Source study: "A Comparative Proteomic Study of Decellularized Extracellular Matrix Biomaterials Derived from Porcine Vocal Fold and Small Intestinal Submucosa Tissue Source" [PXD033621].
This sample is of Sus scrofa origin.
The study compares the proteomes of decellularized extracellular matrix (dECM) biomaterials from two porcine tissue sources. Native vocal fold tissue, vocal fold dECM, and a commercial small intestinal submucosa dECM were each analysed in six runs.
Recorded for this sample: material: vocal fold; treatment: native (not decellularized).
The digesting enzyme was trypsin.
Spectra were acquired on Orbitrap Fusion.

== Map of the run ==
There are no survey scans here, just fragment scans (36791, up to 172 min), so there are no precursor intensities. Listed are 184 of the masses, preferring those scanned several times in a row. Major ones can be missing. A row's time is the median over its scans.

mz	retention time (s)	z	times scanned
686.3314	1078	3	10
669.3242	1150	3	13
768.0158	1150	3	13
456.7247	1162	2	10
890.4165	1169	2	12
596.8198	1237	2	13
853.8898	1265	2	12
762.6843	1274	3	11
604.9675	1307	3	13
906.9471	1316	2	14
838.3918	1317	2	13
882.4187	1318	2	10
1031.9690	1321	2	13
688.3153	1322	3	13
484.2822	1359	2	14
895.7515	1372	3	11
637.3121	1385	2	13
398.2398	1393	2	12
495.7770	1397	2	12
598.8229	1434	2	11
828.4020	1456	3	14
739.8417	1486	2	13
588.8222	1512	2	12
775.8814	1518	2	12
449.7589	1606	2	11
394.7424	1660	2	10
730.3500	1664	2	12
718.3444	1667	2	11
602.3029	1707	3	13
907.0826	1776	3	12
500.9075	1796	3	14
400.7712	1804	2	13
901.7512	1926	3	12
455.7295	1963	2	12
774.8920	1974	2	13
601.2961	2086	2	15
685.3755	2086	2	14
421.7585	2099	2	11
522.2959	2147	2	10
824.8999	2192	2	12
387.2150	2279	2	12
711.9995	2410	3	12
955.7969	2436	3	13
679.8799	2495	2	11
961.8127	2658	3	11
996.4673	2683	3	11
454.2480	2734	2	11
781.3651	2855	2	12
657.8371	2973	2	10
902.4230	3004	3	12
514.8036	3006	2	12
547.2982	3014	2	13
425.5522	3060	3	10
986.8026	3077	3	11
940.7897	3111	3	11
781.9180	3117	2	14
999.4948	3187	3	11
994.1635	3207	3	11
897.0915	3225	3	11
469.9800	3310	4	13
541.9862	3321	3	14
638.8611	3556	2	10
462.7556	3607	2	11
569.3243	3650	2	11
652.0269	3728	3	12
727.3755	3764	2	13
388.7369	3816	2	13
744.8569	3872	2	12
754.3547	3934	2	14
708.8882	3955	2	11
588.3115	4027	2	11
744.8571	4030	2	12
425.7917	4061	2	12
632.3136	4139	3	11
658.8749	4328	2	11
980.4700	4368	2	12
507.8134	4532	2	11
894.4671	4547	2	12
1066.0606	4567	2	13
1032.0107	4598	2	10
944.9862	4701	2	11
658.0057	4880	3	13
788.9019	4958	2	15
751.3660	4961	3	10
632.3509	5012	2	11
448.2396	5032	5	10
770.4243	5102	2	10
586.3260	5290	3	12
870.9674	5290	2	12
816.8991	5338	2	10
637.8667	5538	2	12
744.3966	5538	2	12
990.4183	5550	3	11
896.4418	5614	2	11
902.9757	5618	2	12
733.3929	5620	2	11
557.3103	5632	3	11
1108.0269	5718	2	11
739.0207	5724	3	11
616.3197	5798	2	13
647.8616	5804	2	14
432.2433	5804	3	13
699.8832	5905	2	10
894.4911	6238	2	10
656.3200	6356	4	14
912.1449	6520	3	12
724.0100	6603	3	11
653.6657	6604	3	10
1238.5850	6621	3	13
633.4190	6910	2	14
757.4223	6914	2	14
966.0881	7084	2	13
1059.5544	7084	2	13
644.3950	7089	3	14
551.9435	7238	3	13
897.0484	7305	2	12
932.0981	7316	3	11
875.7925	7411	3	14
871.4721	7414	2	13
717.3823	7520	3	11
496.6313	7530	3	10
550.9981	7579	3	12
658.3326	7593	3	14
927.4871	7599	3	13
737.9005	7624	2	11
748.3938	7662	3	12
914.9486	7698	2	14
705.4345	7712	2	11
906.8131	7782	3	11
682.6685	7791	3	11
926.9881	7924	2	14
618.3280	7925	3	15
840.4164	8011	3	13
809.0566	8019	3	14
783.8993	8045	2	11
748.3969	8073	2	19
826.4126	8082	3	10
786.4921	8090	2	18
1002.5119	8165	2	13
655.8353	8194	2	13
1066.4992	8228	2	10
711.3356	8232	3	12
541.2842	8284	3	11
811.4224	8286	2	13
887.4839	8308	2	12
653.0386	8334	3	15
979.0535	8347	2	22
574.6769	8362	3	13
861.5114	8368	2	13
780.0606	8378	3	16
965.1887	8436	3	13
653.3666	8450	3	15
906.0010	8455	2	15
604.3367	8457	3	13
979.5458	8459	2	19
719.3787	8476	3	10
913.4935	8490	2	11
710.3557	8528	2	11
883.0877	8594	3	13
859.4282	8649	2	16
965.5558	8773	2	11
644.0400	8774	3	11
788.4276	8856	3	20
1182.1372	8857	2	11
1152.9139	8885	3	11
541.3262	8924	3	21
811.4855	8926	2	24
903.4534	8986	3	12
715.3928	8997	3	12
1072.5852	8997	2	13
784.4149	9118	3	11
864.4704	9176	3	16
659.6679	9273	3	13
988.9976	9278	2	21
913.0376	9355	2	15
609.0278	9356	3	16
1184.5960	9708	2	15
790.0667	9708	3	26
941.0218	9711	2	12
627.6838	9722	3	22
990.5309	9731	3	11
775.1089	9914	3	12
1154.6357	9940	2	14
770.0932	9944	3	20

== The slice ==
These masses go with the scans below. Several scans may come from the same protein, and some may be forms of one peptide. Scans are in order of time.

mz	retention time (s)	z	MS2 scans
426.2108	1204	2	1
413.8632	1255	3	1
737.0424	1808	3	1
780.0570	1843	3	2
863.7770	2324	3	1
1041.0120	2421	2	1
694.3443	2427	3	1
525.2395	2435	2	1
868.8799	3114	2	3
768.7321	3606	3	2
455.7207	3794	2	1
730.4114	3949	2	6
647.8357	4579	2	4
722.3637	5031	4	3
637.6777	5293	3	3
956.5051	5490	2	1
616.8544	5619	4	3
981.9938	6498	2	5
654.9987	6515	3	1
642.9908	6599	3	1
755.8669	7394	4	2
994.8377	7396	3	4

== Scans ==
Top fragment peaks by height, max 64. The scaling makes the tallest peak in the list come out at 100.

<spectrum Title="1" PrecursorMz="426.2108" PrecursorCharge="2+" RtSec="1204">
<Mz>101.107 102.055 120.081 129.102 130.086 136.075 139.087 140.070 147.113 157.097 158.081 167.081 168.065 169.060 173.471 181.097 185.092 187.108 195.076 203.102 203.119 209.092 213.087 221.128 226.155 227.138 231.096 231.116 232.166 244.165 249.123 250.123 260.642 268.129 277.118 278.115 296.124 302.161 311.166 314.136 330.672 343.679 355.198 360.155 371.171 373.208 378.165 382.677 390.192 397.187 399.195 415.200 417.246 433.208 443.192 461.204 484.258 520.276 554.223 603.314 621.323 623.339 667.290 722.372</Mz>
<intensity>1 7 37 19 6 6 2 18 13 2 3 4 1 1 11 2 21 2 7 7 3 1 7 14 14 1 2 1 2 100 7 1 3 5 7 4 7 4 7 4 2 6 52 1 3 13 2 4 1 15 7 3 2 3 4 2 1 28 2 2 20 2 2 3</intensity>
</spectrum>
Peptide call: ETTFEPK
Reliability: secure, 99%
Protein: Myosin-binding protein C, slow-type (MYBPC1, A0A4X1T308)
Fragment annotation:
- 147.11: y1 +K
- 244.17: y2 +P
- 373.21: y3 +E
- 520.28: y4 +F
- 260.64: y4++
- 621.32: y5 +T
- 311.17: y5++
- 722.37: y6 +T
- 231.10: b2 +ET
- 129.10: y1-H2O
- 130.09: y1-NH3
- 226.16: y2-H2O
- 227.14: y2-NH3
- 355.20: y3-H2O
- 603.31: y5-H2O
- 302.16: y5-H2O++
- 213.09: b2-H2O
- 314.14: b3-H2O
- 461.20: b4-H2O
- 102.06: a1
- 203.10: a2
- 221.13: int. TF-CO
- 249.12: int. TF
- 277.12: int. FE
- 360.16: int. TFE-H2O
- 378.17: int. TFE
- 101.11: imm. K
- 120.08: imm. F

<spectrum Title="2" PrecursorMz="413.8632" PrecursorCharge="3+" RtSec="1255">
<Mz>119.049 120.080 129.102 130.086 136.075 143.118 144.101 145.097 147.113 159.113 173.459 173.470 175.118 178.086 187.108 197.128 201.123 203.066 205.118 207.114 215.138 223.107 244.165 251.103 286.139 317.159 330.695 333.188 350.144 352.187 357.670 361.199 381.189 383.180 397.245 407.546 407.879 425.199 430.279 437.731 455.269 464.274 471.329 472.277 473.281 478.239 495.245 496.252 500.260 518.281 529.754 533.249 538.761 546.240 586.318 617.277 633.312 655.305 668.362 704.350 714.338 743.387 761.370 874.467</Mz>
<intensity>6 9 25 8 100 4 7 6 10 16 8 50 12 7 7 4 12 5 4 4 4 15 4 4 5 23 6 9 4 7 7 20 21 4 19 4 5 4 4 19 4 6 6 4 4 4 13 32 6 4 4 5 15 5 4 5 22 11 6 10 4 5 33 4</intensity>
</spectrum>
Peptide call: YSDLGAHYSAR
Reliability: secure, 99%
Protein: NADH dehydrogenase [ubiquinone] 1 beta subcomplex subunit 10 (A0A8D0R7A9)
Fragment annotation:
- 175.12: y1 +R
- 333.19: y3 +SA
- 496.25: y4 +Y
- 633.31: y5 +H
- 317.16: y5++
- 704.35: y6 +A
- 761.37: y7 +G
- 381.19: y7++
- 437.73: y8++ +L
- 495.25: y9++ +D
- 538.76: y10++ +S
- 251.10: b2 +YS
- 478.24: y4-H2O
- 529.75: y10-H2O++
- 223.11: a2
- 203.07: int. SD
- 286.14: int. DLG
- 136.08: imm. Y

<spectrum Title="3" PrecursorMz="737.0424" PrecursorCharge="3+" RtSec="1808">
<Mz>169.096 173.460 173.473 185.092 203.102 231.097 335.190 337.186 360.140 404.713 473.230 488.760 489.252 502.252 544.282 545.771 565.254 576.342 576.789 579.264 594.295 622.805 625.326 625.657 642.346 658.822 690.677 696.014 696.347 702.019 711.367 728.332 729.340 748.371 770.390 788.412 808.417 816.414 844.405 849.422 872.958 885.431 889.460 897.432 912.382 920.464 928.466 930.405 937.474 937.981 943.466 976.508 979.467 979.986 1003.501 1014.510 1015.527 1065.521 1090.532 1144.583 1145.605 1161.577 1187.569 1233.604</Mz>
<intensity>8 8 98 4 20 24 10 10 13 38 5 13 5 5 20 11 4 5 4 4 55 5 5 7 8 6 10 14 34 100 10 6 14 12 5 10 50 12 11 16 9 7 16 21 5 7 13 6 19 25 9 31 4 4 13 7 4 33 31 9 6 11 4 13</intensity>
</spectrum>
Peptide call: KEENEVPAPAPAPAPPPGEPSK
Reliability: probable, 90%
Protein: Myosin-binding protein C, slow-type (MYBPC1, A0A4X1T308)
Fragment annotation:
- 711.37: y7
- 808.42: y8 +P
- 404.71: y8++
- 976.51: y10 +PA
- 488.76: y10++
- 729.34: b6
- 897.43: b8 +PA
- 1065.52: b10 +PA
- 1233.60: b12 +PA
- 185.09: b3-H2O++
- 979.99: b20-NH3++
- 337.19: int. PAPA

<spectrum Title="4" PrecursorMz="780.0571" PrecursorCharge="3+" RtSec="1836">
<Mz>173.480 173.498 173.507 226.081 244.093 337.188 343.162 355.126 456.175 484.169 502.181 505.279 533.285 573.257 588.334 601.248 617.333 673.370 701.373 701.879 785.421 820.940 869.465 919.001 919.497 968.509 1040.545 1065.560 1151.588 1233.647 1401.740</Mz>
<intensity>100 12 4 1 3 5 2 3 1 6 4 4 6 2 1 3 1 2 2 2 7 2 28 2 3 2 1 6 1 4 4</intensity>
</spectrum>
Peptide call: EENEVPAPAPAPAPPPGEPSKEK
Reliability: probable, 90%
Protein: Myosin-binding protein C, slow-type (MYBPC1, A0A4X1T308)
Fragment annotation:
- 588.33: y5
- 968.51: y9
- 1065.56: y10 +P
- 533.29: y10++
- 1233.65: y12 +PA
- 617.33: y12++
- 1401.74: y14 +PA
- 701.37: y14++
- 785.42: y16++ +PA
- 820.94: y17++ +A
- 869.47: y18++ +P
- 919.00: y19++ +V
- 1040.55: y21++ +NE
- 502.18: b4
- 601.25: b5 +V
- 355.13: b3-H2O
- 484.17: b4-H2O
- 573.26: a5
- 337.19: int. PAPA
- 343.16: int. NEV
- 505.28: int. PAPAPA
- 701.88: y14++ 13C
- 919.50: y19++ 13C

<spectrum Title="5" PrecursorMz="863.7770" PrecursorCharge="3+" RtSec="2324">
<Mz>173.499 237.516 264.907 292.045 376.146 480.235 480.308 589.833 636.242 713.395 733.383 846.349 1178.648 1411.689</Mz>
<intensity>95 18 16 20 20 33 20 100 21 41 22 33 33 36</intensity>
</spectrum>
Peptide call: KPGTAPAKDEEEASPPSALPPGLSSR
Reliability: uncertain, 60%
Protein: a variant or close relative of Myosin-binding protein C, slow-type (MYBPC1, A0A4X1T308), if the peptide is right
Fragment annotation:
- 713.40: y7
- 1178.65: y12
- 589.83: y12++
- 733.38: y15++ +EAS
- 1411.69: b14

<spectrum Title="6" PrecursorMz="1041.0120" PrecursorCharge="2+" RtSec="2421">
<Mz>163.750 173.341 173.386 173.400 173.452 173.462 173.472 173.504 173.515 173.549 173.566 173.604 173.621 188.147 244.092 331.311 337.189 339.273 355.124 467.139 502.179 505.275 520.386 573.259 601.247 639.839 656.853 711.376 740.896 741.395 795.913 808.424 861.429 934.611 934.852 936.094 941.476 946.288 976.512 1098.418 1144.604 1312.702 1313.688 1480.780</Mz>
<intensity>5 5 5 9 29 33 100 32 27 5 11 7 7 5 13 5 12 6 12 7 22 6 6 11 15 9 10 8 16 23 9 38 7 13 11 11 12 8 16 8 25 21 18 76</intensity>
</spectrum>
Relative to scan 3, the neutral mass is about 128.10 Da lighter. The peaks in common include scan 3's y7, y8 and y10. Shifted by that mass: that scan's b6 to 601.25 (b5 here).
Peptide call: EENEVPAPAPAPAPPPGEPSK
Reliability: probable, 90%
Protein: Myosin-binding protein C, slow-type (MYBPC1, A0A4X1T308)
Fragment annotation:
- 711.38: y7
- 808.42: y8 +P
- 976.51: y10 +PA
- 1144.60: y12 +PA
- 1312.70: y14 +PA
- 656.85: y14++
- 1480.78: y16 +PA
- 740.90: y16++
- 502.18: b4
- 601.25: b5 +V
- 355.12: b3-H2O
- 337.19: int. PAPA
- 505.28: int. PAPAPA
- 741.40: y16++ 13C

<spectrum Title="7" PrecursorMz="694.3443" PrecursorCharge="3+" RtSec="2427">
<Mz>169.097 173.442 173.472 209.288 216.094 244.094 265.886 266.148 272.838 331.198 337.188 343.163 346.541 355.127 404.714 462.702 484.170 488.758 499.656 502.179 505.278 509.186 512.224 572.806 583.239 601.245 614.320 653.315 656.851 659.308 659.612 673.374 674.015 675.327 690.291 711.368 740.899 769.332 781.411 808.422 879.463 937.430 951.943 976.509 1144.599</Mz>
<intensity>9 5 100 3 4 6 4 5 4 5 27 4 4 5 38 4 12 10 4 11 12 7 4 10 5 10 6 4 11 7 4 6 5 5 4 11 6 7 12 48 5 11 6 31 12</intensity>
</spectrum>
The same neutral mass as scan 6, in a different charge state and at about the same time. The peaks in common include scan 6's b4, b5, y7, y8, y10, y12, y14++ and y16++.
Peptide call: EENEVPAPAPAPAPPPGEPSK
Reliability: secure, 99%
Protein: Myosin-binding protein C, slow-type (MYBPC1, A0A4X1T308)
Fragment annotation:
- 331.20: y3 +PSK
- 614.32: y6 +PGE
- 711.37: y7 +P
- 808.42: y8 +P
- 404.71: y8++
- 879.46: y9 +A
- 976.51: y10 +P
- 488.76: y10++
- 1144.60: y12 +PA
- 572.81: y12++
- 656.85: y14++ +PA
- 740.90: y16++ +PA
- 502.18: b4
- 601.25: b5 +V
- 769.33: b7 +PA
- 937.43: b9 +PA
- 781.41: y17-H2O++
- 355.13: b3-H2O
- 484.17: b4-H2O
- 583.24: b5-H2O
- 169.10: int. PA
- 244.09: int. EN
- 266.15: int. PAP
- 337.19: int. PAPA
- 343.16: int. NEV
- 505.28: int. PAPAPA

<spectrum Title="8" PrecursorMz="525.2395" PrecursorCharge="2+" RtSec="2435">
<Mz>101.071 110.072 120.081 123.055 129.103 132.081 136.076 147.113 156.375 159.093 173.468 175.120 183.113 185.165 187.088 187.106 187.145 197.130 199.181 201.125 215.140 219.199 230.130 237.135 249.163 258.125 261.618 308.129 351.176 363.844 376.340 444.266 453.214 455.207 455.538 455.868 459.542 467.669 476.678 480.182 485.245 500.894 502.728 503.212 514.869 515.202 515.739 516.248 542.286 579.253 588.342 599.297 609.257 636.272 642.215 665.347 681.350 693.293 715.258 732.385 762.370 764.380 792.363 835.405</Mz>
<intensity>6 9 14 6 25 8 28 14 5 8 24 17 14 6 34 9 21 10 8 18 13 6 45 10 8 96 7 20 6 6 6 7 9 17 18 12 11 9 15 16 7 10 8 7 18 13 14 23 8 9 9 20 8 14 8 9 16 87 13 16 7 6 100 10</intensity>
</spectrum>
Peptide call: AWVGGVGDC[Carboxymethyl]K
Reliability: secure, 99%
Protein: Branched-chain-amino-acid aminotransferase, mitochondrial (BCAT2, A0A8D1P2D0)
Fragment annotation:
- 147.11: y1 +K
- 308.13: y2 +C[Carboxymethyl]
- 480.18: y4 +GD
- 579.25: y5 +V
- 636.27: y6 +G
- 693.29: y7 +G
- 792.36: y8 +V
- 258.13: b2 +AW
- 129.10: y1-H2O
- 230.13: a2
- 516.25: prec-H2O++
- 159.09: imm. W

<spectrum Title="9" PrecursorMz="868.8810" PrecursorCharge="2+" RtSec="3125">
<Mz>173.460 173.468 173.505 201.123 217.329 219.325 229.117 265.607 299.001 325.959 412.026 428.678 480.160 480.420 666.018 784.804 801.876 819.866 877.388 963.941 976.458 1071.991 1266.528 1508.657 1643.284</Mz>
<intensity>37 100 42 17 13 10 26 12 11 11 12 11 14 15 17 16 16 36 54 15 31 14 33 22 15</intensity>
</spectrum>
Peptide call: VELEC[Carboxymethyl]EVSEDDANVK
Reliability: probable, 90%
Protein: Myosin-binding protein C, slow-type (MYBPC1, A0A4X1T308)
Fragment annotation:
- 877.39: y8
- 976.46: y9 +V
- 1266.53: y11 +C[Carboxymethyl]E
- 1508.66: y13 +LE
- 229.12: b2 +VE
- 201.12: a2

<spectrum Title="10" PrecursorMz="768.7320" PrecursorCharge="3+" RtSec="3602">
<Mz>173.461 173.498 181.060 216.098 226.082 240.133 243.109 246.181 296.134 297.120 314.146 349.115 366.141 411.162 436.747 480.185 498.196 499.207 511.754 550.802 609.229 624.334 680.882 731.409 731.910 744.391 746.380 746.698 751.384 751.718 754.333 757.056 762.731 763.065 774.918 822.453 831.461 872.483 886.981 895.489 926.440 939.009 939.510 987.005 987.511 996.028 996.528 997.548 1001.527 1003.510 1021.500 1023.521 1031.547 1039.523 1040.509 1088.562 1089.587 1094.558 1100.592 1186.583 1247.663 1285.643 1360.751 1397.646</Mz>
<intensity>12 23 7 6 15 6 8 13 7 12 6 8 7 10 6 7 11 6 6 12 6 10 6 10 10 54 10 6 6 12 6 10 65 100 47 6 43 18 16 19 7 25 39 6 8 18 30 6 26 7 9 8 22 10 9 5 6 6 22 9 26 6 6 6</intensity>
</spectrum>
Peptide call: QNANSQLSTLFVEKPQSGEVK
Reliability: secure, 99%
Protein: Myosin-binding protein C, slow-type (MYBPC1, A0A4X1T308)
Fragment annotation:
- 246.18: y2 +VK
- 744.39: y7
- 872.48: y8 +K
- 436.75: y8++
- 1001.53: y9 +E
- 1100.59: y10 +V
- 550.80: y10++
- 1247.66: y11 +F
- 624.33: y11++
- 1360.75: y12 +L
- 680.88: y12++
- 731.41: y13++ +T
- 774.92: y14++ +S
- 831.46: y15++ +L
- 895.49: y16++ +Q
- 939.01: y17++ +S
- 996.03: y18++ +N
- 1031.55: y19++ +A
- 1088.56: y20++ +N
- 243.11: b2 +QN
- 314.15: b3 +A
- 822.45: y15-H2O++
- 886.98: y16-NH3++
- 987.51: y18-NH3++
- 226.08: b2-NH3
- 296.13: b3-H2O
- 297.12: b3-NH3
- 411.16: b4-NH3
- 498.20: b5-NH3
- 926.44: b9-H2O
- 1039.52: b10-H2O
- 1040.51: b10-NH3
- 1186.58: b11-H2O
- 1285.64: b12-H2O
- 1021.50: b19-NH3++
- 762.73: prec-H2O+++
- 763.07: prec-NH3+++
- 216.10: int. SQ
- 731.91: y13++ 13C
- 939.51: y17++ 13C
- 996.53: y18++ 13C

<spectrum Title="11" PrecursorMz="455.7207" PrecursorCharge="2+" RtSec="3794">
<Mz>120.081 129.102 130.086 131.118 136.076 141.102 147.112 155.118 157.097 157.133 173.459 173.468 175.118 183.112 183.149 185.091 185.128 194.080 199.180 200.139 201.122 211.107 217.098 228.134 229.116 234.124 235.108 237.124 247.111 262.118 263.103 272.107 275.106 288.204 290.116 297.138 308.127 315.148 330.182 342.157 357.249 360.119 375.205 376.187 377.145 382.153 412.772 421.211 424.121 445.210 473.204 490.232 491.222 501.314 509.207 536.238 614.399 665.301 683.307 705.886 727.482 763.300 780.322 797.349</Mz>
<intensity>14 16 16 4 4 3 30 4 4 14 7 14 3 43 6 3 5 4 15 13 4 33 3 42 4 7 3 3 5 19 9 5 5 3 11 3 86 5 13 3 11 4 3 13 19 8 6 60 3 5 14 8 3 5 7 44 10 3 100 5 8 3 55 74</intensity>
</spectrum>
Peptide call: LNFDLC[Carboxymethyl]K
Reliability: secure, 99%
Protein: Myosin-binding protein C, slow-type (MYBPC1, A0A4X1T308)
Fragment annotation:
- 147.11: y1 +K
- 308.13: y2 +C[Carboxymethyl]
- 421.21: y3 +L
- 536.24: y4 +D
- 683.31: y5 +F
- 342.16: y5++
- 797.35: y6 +N
- 228.13: b2 +LN
- 375.21: b3 +F
- 490.23: b4 +D
- 129.10: y1-H2O
- 130.09: y1-NH3
- 290.12: y2-H2O
- 665.30: y5-H2O
- 780.32: y6-NH3
- 211.11: b2-NH3
- 473.20: b4-NH3
- 200.14: a2
- 201.12: int. DL-CO
- 229.12: int. DL
- 234.12: int. NF-CO
- 235.11: int. FD-CO
- 247.11: int. LC[Carboxymethyl]-CO
- 262.12: int. NF
- 263.10: int. FD
- 275.11: int. LC[Carboxymethyl]
- 376.19: int. FDL
- 377.15: int. NFD
- 120.08: imm. F

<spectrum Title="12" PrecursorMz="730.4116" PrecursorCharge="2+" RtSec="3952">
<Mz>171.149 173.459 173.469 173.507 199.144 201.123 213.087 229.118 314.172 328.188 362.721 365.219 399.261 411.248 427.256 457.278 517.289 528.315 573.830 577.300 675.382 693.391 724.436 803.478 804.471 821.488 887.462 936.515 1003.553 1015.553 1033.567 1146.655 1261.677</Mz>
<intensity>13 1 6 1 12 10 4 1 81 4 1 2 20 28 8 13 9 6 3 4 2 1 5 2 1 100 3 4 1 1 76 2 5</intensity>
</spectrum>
Peptide call: VVDIPDPPVAPNVK
Reliability: secure, 99%
Protein: Myosin-binding protein C, slow-type (MYBPC1, A0A4X1T308)
Fragment annotation:
- 457.28: y4
- 528.32: y5 +A
- 724.44: y7 +PV
- 362.72: y7++
- 821.49: y8 +P
- 411.25: y8++
- 936.52: y9 +D
- 1033.57: y10 +P
- 517.29: y10++
- 1146.66: y11 +I
- 573.83: y11++
- 1261.68: y12 +D
- 199.14: b2 +VV
- 314.17: b3 +D
- 427.26: b4 +I
- 1003.55: b10
- 1015.55: y10-H2O
- 171.15: a2
- 399.26: a4
- 201.12: int. DI-CO
- 213.09: int. PD
- 229.12: int. DI
- 328.19: int. VDI
- 365.22: int. PPVA
- 577.30: int. PDPPVA

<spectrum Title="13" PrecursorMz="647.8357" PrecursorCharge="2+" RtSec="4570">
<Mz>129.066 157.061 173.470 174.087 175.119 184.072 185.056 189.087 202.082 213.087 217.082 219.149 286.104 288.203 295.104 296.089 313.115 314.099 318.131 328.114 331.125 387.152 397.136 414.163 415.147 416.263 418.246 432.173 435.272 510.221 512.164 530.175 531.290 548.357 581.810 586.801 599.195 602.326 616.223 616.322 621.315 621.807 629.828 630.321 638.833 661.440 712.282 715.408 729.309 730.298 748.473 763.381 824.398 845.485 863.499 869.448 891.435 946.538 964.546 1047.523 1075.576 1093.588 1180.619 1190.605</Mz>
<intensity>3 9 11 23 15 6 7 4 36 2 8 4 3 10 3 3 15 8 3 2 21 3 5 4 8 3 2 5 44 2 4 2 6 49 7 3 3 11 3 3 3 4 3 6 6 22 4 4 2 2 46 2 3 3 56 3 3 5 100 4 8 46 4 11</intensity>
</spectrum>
Peptide call: NSETDSIIFIR
Reliability: secure, 99%
Protein: Myosin-binding protein C, slow-type (MYBPC1, A0A4X1T308)
Fragment annotation:
- 175.12: y1 +R
- 288.20: y2 +I
- 435.27: y3 +F
- 548.36: y4 +I
- 661.44: y5 +I
- 748.47: y6 +S
- 863.50: y7 +D
- 964.55: y8 +T
- 1093.59: y9 +E
- 1180.62: y10 +S
- 202.08: b2 +NS
- 331.13: b3 +E
- 432.17: b4 +T
- 418.25: y3-NH3
- 845.49: y7-H2O
- 946.54: y8-H2O
- 1075.58: y9-H2O
- 581.81: y10-H2O++
- 184.07: b2-H2O
- 185.06: b2-NH3
- 313.12: b3-H2O
- 314.10: b3-NH3
- 414.16: b4-H2O
- 415.15: b4-NH3
- 530.18: b5-NH3
- 616.22: b6-H2O
- 729.31: b7-H2O
- 174.09: a2
- 638.83: prec-H2O++
- 189.09: int. SE-CO
- 217.08: int. SE
- 318.13: int. SET

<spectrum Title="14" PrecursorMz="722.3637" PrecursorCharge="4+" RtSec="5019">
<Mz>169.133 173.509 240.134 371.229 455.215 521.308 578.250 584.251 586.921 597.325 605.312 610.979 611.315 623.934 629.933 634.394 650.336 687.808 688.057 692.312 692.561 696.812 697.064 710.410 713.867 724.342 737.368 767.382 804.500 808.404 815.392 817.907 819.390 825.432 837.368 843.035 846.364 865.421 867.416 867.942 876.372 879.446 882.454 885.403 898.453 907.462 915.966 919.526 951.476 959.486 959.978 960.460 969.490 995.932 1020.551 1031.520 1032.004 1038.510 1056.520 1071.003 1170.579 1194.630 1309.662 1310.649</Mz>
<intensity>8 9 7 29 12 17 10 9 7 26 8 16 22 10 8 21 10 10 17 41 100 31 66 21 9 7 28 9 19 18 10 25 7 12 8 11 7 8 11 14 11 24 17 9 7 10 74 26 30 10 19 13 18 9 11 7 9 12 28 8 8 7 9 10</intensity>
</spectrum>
Peptide call: not identified

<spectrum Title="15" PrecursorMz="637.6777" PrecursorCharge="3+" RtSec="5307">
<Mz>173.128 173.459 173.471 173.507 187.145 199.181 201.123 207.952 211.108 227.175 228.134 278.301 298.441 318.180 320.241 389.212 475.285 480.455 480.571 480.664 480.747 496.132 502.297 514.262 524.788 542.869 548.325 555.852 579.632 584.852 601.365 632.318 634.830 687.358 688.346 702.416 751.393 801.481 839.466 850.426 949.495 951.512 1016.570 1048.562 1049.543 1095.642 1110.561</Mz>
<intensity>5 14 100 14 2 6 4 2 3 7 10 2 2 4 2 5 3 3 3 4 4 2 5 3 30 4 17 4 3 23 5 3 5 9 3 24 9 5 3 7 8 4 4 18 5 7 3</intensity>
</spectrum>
Peptide call: INLDGLGPDNTVTVIAGNK
Reliability: probable, 90%
Protein: Myosin-binding protein C, slow-type (MYBPC1, A0A4X1T308)
Fragment annotation:
- 318.18: y3 +GNK
- 389.21: y4 +A
- 502.30: y5 +I
- 601.37: y6 +V
- 702.42: y7 +T
- 801.48: y8 +V
- 1016.57: y10 +NT
- 228.13: b2 +IN
- 634.83: y13-NH3++
- 211.11: b2-NH3

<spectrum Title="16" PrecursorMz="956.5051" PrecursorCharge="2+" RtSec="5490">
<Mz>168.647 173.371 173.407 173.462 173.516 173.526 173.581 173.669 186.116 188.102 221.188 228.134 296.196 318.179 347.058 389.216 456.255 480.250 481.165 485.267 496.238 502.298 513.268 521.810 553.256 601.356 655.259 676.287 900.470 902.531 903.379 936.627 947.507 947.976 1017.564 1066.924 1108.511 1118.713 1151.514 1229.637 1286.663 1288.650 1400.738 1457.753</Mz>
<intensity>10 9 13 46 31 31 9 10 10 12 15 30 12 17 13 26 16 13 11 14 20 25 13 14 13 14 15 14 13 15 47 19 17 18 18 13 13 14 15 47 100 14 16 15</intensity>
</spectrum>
Against scan 15, the neutral mass is about 0.98 Da heavier. The peaks in common include that scan's b2, y3, y4 and y5. Moved by the same mass: scan 15's y10 to 1017.56.
Peptide call: INLDGLGPDN[Deamidated]TVTVIAGNK
Reliability: secure, 98%
Protein: Myosin-binding protein C, slow-type (MYBPC1, A0A4X1T308)
Fragment annotation:
- 318.18: y3 +GNK
- 389.22: y4 +A
- 502.30: y5 +I
- 902.53: y9
- 1017.56: y10 +N[Deamidated]
- 1229.64: y12 +PD
- 1286.66: y13 +G
- 228.13: b2 +IN
- 513.27: b5 +LDG
- 485.27: y5-NH3
- 496.24: b5-NH3
- 947.51: prec-H2O++

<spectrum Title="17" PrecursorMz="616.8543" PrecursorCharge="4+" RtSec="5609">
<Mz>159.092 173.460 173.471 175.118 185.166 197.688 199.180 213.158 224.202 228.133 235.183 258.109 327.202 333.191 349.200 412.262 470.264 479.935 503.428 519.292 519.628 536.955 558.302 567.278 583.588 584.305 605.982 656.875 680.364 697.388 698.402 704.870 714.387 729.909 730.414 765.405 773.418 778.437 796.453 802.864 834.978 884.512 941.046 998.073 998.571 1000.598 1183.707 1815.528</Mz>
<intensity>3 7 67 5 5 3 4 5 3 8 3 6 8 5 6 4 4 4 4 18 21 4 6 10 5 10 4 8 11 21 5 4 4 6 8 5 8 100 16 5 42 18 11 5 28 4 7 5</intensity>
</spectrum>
Peptide call: VGEAINLVIPFQGKPKPELTWK
Reliability: probable, 90%
Protein: Myosin-binding protein C, slow-type (MYBPC1, A0A4X1T308)
Fragment annotation:
- 333.19: y2 +WK
- 773.42: y6
- 998.57: y8 +PK
- 729.91: y12++
- 778.44: y13++ +P
- 519.29: y13+++
- 834.98: y14++ +I
- 884.51: y15++ +V
- 941.05: y16++ +L
- 998.07: y17++ +N
- 470.26: b5
- 584.31: b6 +N
- 697.39: b7 +L
- 796.45: b8 +V
- 567.28: b6-NH3
- 680.36: b7-NH3
- 185.17: int. LV-CO
- 213.16: int. LV
- 228.13: int. IN
- 258.11: int. GEA
- 327.20: int. NLV
- 558.30: int. PFQGK
- 159.09: imm. W
- 519.63: y13+++ 13C
- 730.41: y12++ 13C

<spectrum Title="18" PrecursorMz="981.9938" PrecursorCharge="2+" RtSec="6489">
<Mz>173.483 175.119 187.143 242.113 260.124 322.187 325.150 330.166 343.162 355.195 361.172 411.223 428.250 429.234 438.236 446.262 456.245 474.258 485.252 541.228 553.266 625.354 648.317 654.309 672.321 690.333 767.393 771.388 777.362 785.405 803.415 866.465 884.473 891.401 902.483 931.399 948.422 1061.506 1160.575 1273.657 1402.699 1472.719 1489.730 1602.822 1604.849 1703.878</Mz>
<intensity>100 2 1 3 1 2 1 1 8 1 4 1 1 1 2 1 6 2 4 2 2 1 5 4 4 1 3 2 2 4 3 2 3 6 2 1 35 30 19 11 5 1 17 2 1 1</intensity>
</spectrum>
Peptide call: TSATISELVIGNEYYFR
Reliability: secure, 99%
Protein: Myosin-binding protein C, slow-type (MYBPC1, A0A4X1T308)
Fragment annotation:
- 175.12: y1 +R
- 322.19: y2 +F
- 485.25: y3 +Y
- 648.32: y4 +Y
- 777.36: y5 +E
- 891.40: y6 +N
- 948.42: y7 +G
- 1061.51: y8 +I
- 1160.58: y9 +V
- 1273.66: y10 +L
- 1402.70: y11 +E
- 1489.73: y12 +S
- 1602.82: y13 +I
- 1703.88: y14 +T
- 260.12: b3 +TSA
- 361.17: b4 +T
- 474.26: b5 +I
- 690.33: b7 +SE
- 803.42: b8 +L
- 902.48: b9 +V
- 931.40: y7-NH3
- 1472.72: y12-NH3
- 242.11: b3-H2O
- 343.16: b4-H2O
- 456.25: b5-H2O
- 672.32: b7-H2O
- 785.41: b8-H2O
- 884.47: b9-H2O
- 446.26: a5
- 330.17: int. ISE
- 429.23: int. SELV

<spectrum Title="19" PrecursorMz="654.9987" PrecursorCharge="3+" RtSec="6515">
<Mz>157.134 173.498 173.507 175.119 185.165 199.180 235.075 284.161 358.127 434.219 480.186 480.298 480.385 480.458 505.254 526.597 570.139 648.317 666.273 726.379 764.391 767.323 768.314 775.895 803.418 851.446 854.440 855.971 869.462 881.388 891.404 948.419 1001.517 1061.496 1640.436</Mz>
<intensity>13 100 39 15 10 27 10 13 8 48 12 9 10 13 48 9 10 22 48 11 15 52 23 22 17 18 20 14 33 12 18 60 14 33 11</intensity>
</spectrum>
Same neutral mass as scan 18, in a different charge state and at about the same time. Shared peaks include scan 18's b8, y1, y4, y6, y7 and y8.
Peptide call: TSATISELVIGNEYYFR
Reliability: probable, 90%
Protein: Myosin-binding protein C, slow-type (MYBPC1, A0A4X1T308)
Fragment annotation:
- 175.12: y1 +R
- 648.32: y4 +YYF
- 891.40: y6 +NE
- 948.42: y7 +G
- 1061.50: y8 +I
- 803.42: b8

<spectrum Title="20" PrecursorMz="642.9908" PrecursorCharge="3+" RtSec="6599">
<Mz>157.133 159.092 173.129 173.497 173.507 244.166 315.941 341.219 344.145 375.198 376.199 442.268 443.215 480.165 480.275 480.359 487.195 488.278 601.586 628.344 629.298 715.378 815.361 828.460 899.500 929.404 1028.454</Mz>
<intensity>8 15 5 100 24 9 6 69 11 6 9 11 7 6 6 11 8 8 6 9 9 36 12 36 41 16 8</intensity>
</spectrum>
Peptide call: IDDVWGENVALSWTPPK
Reliability: secure, 99%
Protein: Myosin-binding protein C, slow-type (MYBPC1, A0A4X1T308)
Fragment annotation:
- 244.17: y2 +PK
- 341.22: y3 +P
- 442.27: y4 +T
- 628.34: y5 +W
- 715.38: y6 +S
- 828.46: y7 +L
- 899.50: y8 +A
- 344.15: b3 +IDD
- 443.22: b4 +V
- 629.30: b5 +W
- 815.36: b7 +GE
- 929.40: b8 +N
- 1028.45: b9 +V
- 487.20: int. WGEN
- 159.09: imm. W

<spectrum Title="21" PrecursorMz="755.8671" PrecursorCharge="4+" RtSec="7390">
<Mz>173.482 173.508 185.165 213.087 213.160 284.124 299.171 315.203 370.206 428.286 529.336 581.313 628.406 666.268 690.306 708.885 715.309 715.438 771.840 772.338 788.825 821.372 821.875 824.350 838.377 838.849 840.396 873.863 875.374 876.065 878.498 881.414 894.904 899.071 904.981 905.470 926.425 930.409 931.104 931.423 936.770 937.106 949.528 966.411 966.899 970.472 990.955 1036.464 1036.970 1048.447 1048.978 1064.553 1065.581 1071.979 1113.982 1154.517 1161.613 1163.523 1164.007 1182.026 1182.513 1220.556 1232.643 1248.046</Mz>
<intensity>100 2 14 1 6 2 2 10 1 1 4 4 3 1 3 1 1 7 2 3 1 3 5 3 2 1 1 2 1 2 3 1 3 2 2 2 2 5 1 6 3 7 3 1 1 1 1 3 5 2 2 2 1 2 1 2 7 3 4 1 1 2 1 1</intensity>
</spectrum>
Peptide call: LVIANALTEDEGDYVFAPDAYSVTLPAK, carrying a calcium ion in place of two protons (+37.947 Da) at an undetermined site
Reliability: probable, 90%
Protein: Myosin-binding protein C, slow-type (MYBPC1, A0A4X1T308)
Fragment annotation:
- 315.20: y3 +PAK
- 428.29: y4 +L
- 529.34: y5 +T
- 628.41: y6 +V
- 715.44: y7 +S
- 878.50: y8 +Y
- 949.53: y9 +A
- 1064.55: y10 +D
- 1161.61: y11 +P
- 581.31: y11++
- 1232.64: y12 +A
- 926.43: y17++
- 990.96: y18++ +E
- 1048.45: y19++ +D
- 1163.52: y21++ +TE
- 213.16: b2 +LV
- 1154.52: y21-H2O++
- 185.17: a2
- 284.12: int. APD
- 299.17: int. IAN
- 370.21: int. IANA

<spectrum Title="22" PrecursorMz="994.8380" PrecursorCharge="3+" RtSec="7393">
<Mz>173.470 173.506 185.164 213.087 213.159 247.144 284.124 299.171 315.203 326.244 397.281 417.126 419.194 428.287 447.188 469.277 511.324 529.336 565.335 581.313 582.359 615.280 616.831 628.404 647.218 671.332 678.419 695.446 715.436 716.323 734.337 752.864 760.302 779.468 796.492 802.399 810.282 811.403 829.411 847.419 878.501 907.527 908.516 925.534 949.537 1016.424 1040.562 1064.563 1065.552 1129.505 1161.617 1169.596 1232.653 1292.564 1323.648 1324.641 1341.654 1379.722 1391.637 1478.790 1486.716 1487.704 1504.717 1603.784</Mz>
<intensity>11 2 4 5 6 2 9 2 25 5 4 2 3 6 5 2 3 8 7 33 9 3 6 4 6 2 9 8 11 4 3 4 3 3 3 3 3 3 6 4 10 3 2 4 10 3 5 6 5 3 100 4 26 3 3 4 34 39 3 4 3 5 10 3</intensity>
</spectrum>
Against scan 21, this peptide measures about 37.95 Da lighter. The peaks in common include scan 21's y6, y7, y8, y9, y10, y11, y11++ and y12.
Peptide call: LVIANALTEDEGDYVFAPDAYSVTLPAK
Reliability: secure, 99%
Protein: Myosin-binding protein C, slow-type (MYBPC1, A0A4X1T308)
Fragment annotation:
- 315.20: y3 +PAK
- 428.29: y4 +L
- 529.34: y5 +T
- 628.40: y6 +V
- 715.44: y7 +S
- 878.50: y8 +Y
- 949.54: y9 +A
- 1064.56: y10 +D
- 1161.62: y11 +P
- 581.31: y11++
- 1232.65: y12 +A
- 616.83: y12++
- 1379.72: y13 +F
- 1478.79: y14 +V
- 213.16: b2 +LV
- 326.24: b3 +I
- 397.28: b4 +A
- 511.32: b5 +N
- 582.36: b6 +A
- 695.45: b7 +L
- 796.49: b8 +T
- 925.53: b9 +E
- 1040.56: b10 +D
- 1169.60: b11 +E
- 1341.65: b13 +GD
- 1504.72: b14 +Y
- 1603.78: b15 +V
- 565.34: b6-NH3
- 678.42: b7-NH3
- 779.47: b8-NH3
- 907.53: b9-H2O
- 908.52: b9-NH3
- 1323.65: b13-H2O
- 1486.72: b14-H2O
- 1487.70: b14-NH3
- 185.16: a2
- 213.09: int. PD
- 247.14: int. VF
- 284.12: int. APD
- 299.17: int. IAN
- 417.13: int. DEGD
- 447.19: int. PDAY
- 1324.64: b13-H2O 13C

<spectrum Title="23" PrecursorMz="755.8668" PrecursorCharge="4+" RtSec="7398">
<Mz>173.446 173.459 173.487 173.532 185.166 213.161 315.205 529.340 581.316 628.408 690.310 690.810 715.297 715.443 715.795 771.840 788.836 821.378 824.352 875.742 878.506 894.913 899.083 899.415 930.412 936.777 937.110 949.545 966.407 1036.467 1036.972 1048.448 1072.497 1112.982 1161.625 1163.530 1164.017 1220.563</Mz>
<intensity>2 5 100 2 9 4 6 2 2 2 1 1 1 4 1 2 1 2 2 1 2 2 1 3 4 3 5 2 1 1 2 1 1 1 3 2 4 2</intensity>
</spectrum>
Peptide call: LVIANALTEDEGDYVFAPDAYSVTLPAK + a calcium ion in place of two protons (+37.947 Da) (site open)
Reliability: uncertain, 40%
Protein: Myosin-binding protein C, slow-type (MYBPC1, A0A4X1T308), if the peptide is right
Fragment annotation:
- 315.21: y3 +PAK
- 529.34: y5 +TL
- 628.41: y6 +V
- 715.44: y7 +S
- 878.51: y8 +Y
- 949.55: y9 +A
- 1161.63: y11 +PD
- 581.32: y11++
- 1112.98: y20++
- 1163.53: y21++ +T
- 213.16: b2 +LV
- 185.17: a2

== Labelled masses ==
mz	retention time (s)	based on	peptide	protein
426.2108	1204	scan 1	ETTFEPK	MYBPC1
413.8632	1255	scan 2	YSDLGAHYSAR	NADH dehydrogenase [ubiquinone] 1 beta subcomplex subunit 10 (A0A8D0R7A9)
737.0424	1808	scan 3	KEENEVPAPAPAPAPPPGEPSK	MYBPC1
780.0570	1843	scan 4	EENEVPAPAPAPAPPPGEPSKEK	MYBPC1
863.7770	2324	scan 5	KPGTAPAKDEEEASPPSALPPGLSSR (uncertain)	a variant or close relative of MYBPC1, if the peptide is right
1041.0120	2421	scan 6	EENEVPAPAPAPAPPPGEPSK	MYBPC1
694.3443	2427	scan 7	EENEVPAPAPAPAPPPGEPSK	MYBPC1
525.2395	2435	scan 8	AWVGGVGDC[Carboxymethyl]K	BCAT2
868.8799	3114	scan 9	VELEC[Carboxymethyl]EVSEDDANVK	MYBPC1
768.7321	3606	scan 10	QNANSQLSTLFVEKPQSGEVK	MYBPC1
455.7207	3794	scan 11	LNFDLC[Carboxymethyl]K	MYBPC1
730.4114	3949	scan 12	VVDIPDPPVAPNVK	MYBPC1
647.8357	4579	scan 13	NSETDSIIFIR	MYBPC1
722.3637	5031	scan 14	not assigned	-
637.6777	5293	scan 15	INLDGLGPDNTVTVIAGNK	MYBPC1
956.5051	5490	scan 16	INLDGLGPDN[Deamidated]TVTVIAGNK	MYBPC1
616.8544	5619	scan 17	VGEAINLVIPFQGKPKPELTWK	MYBPC1
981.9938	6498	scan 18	TSATISELVIGNEYYFR	MYBPC1
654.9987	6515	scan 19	TSATISELVIGNEYYFR	MYBPC1
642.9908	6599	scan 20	IDDVWGENVALSWTPPK	MYBPC1
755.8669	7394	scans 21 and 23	LVIANALTEDEGDYVFAPDAYSVTLPAK + a calcium ion in place of two protons (+37.947 Da) (site open)	MYBPC1
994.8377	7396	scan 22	LVIANALTEDEGDYVFAPDAYSVTLPAK	MYBPC1

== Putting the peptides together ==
- Scans 1, 3, 4, 6, 7, 9, 10, 11, 12, 13, 15, 16, 17, 18, 19, 20, 21 and 22: 14 peptides of Myosin-binding protein C, slow-type (MYBPC1, A0A4X1T308). These scans cover residues 7-30, 125-145, 434-448, 563-590, 599-617, 691-704, 744-757, 928-949, 964-974, 1015-1031 and 1063-1079 of its 1233 residues. Scans 5 and 23 may belong here too.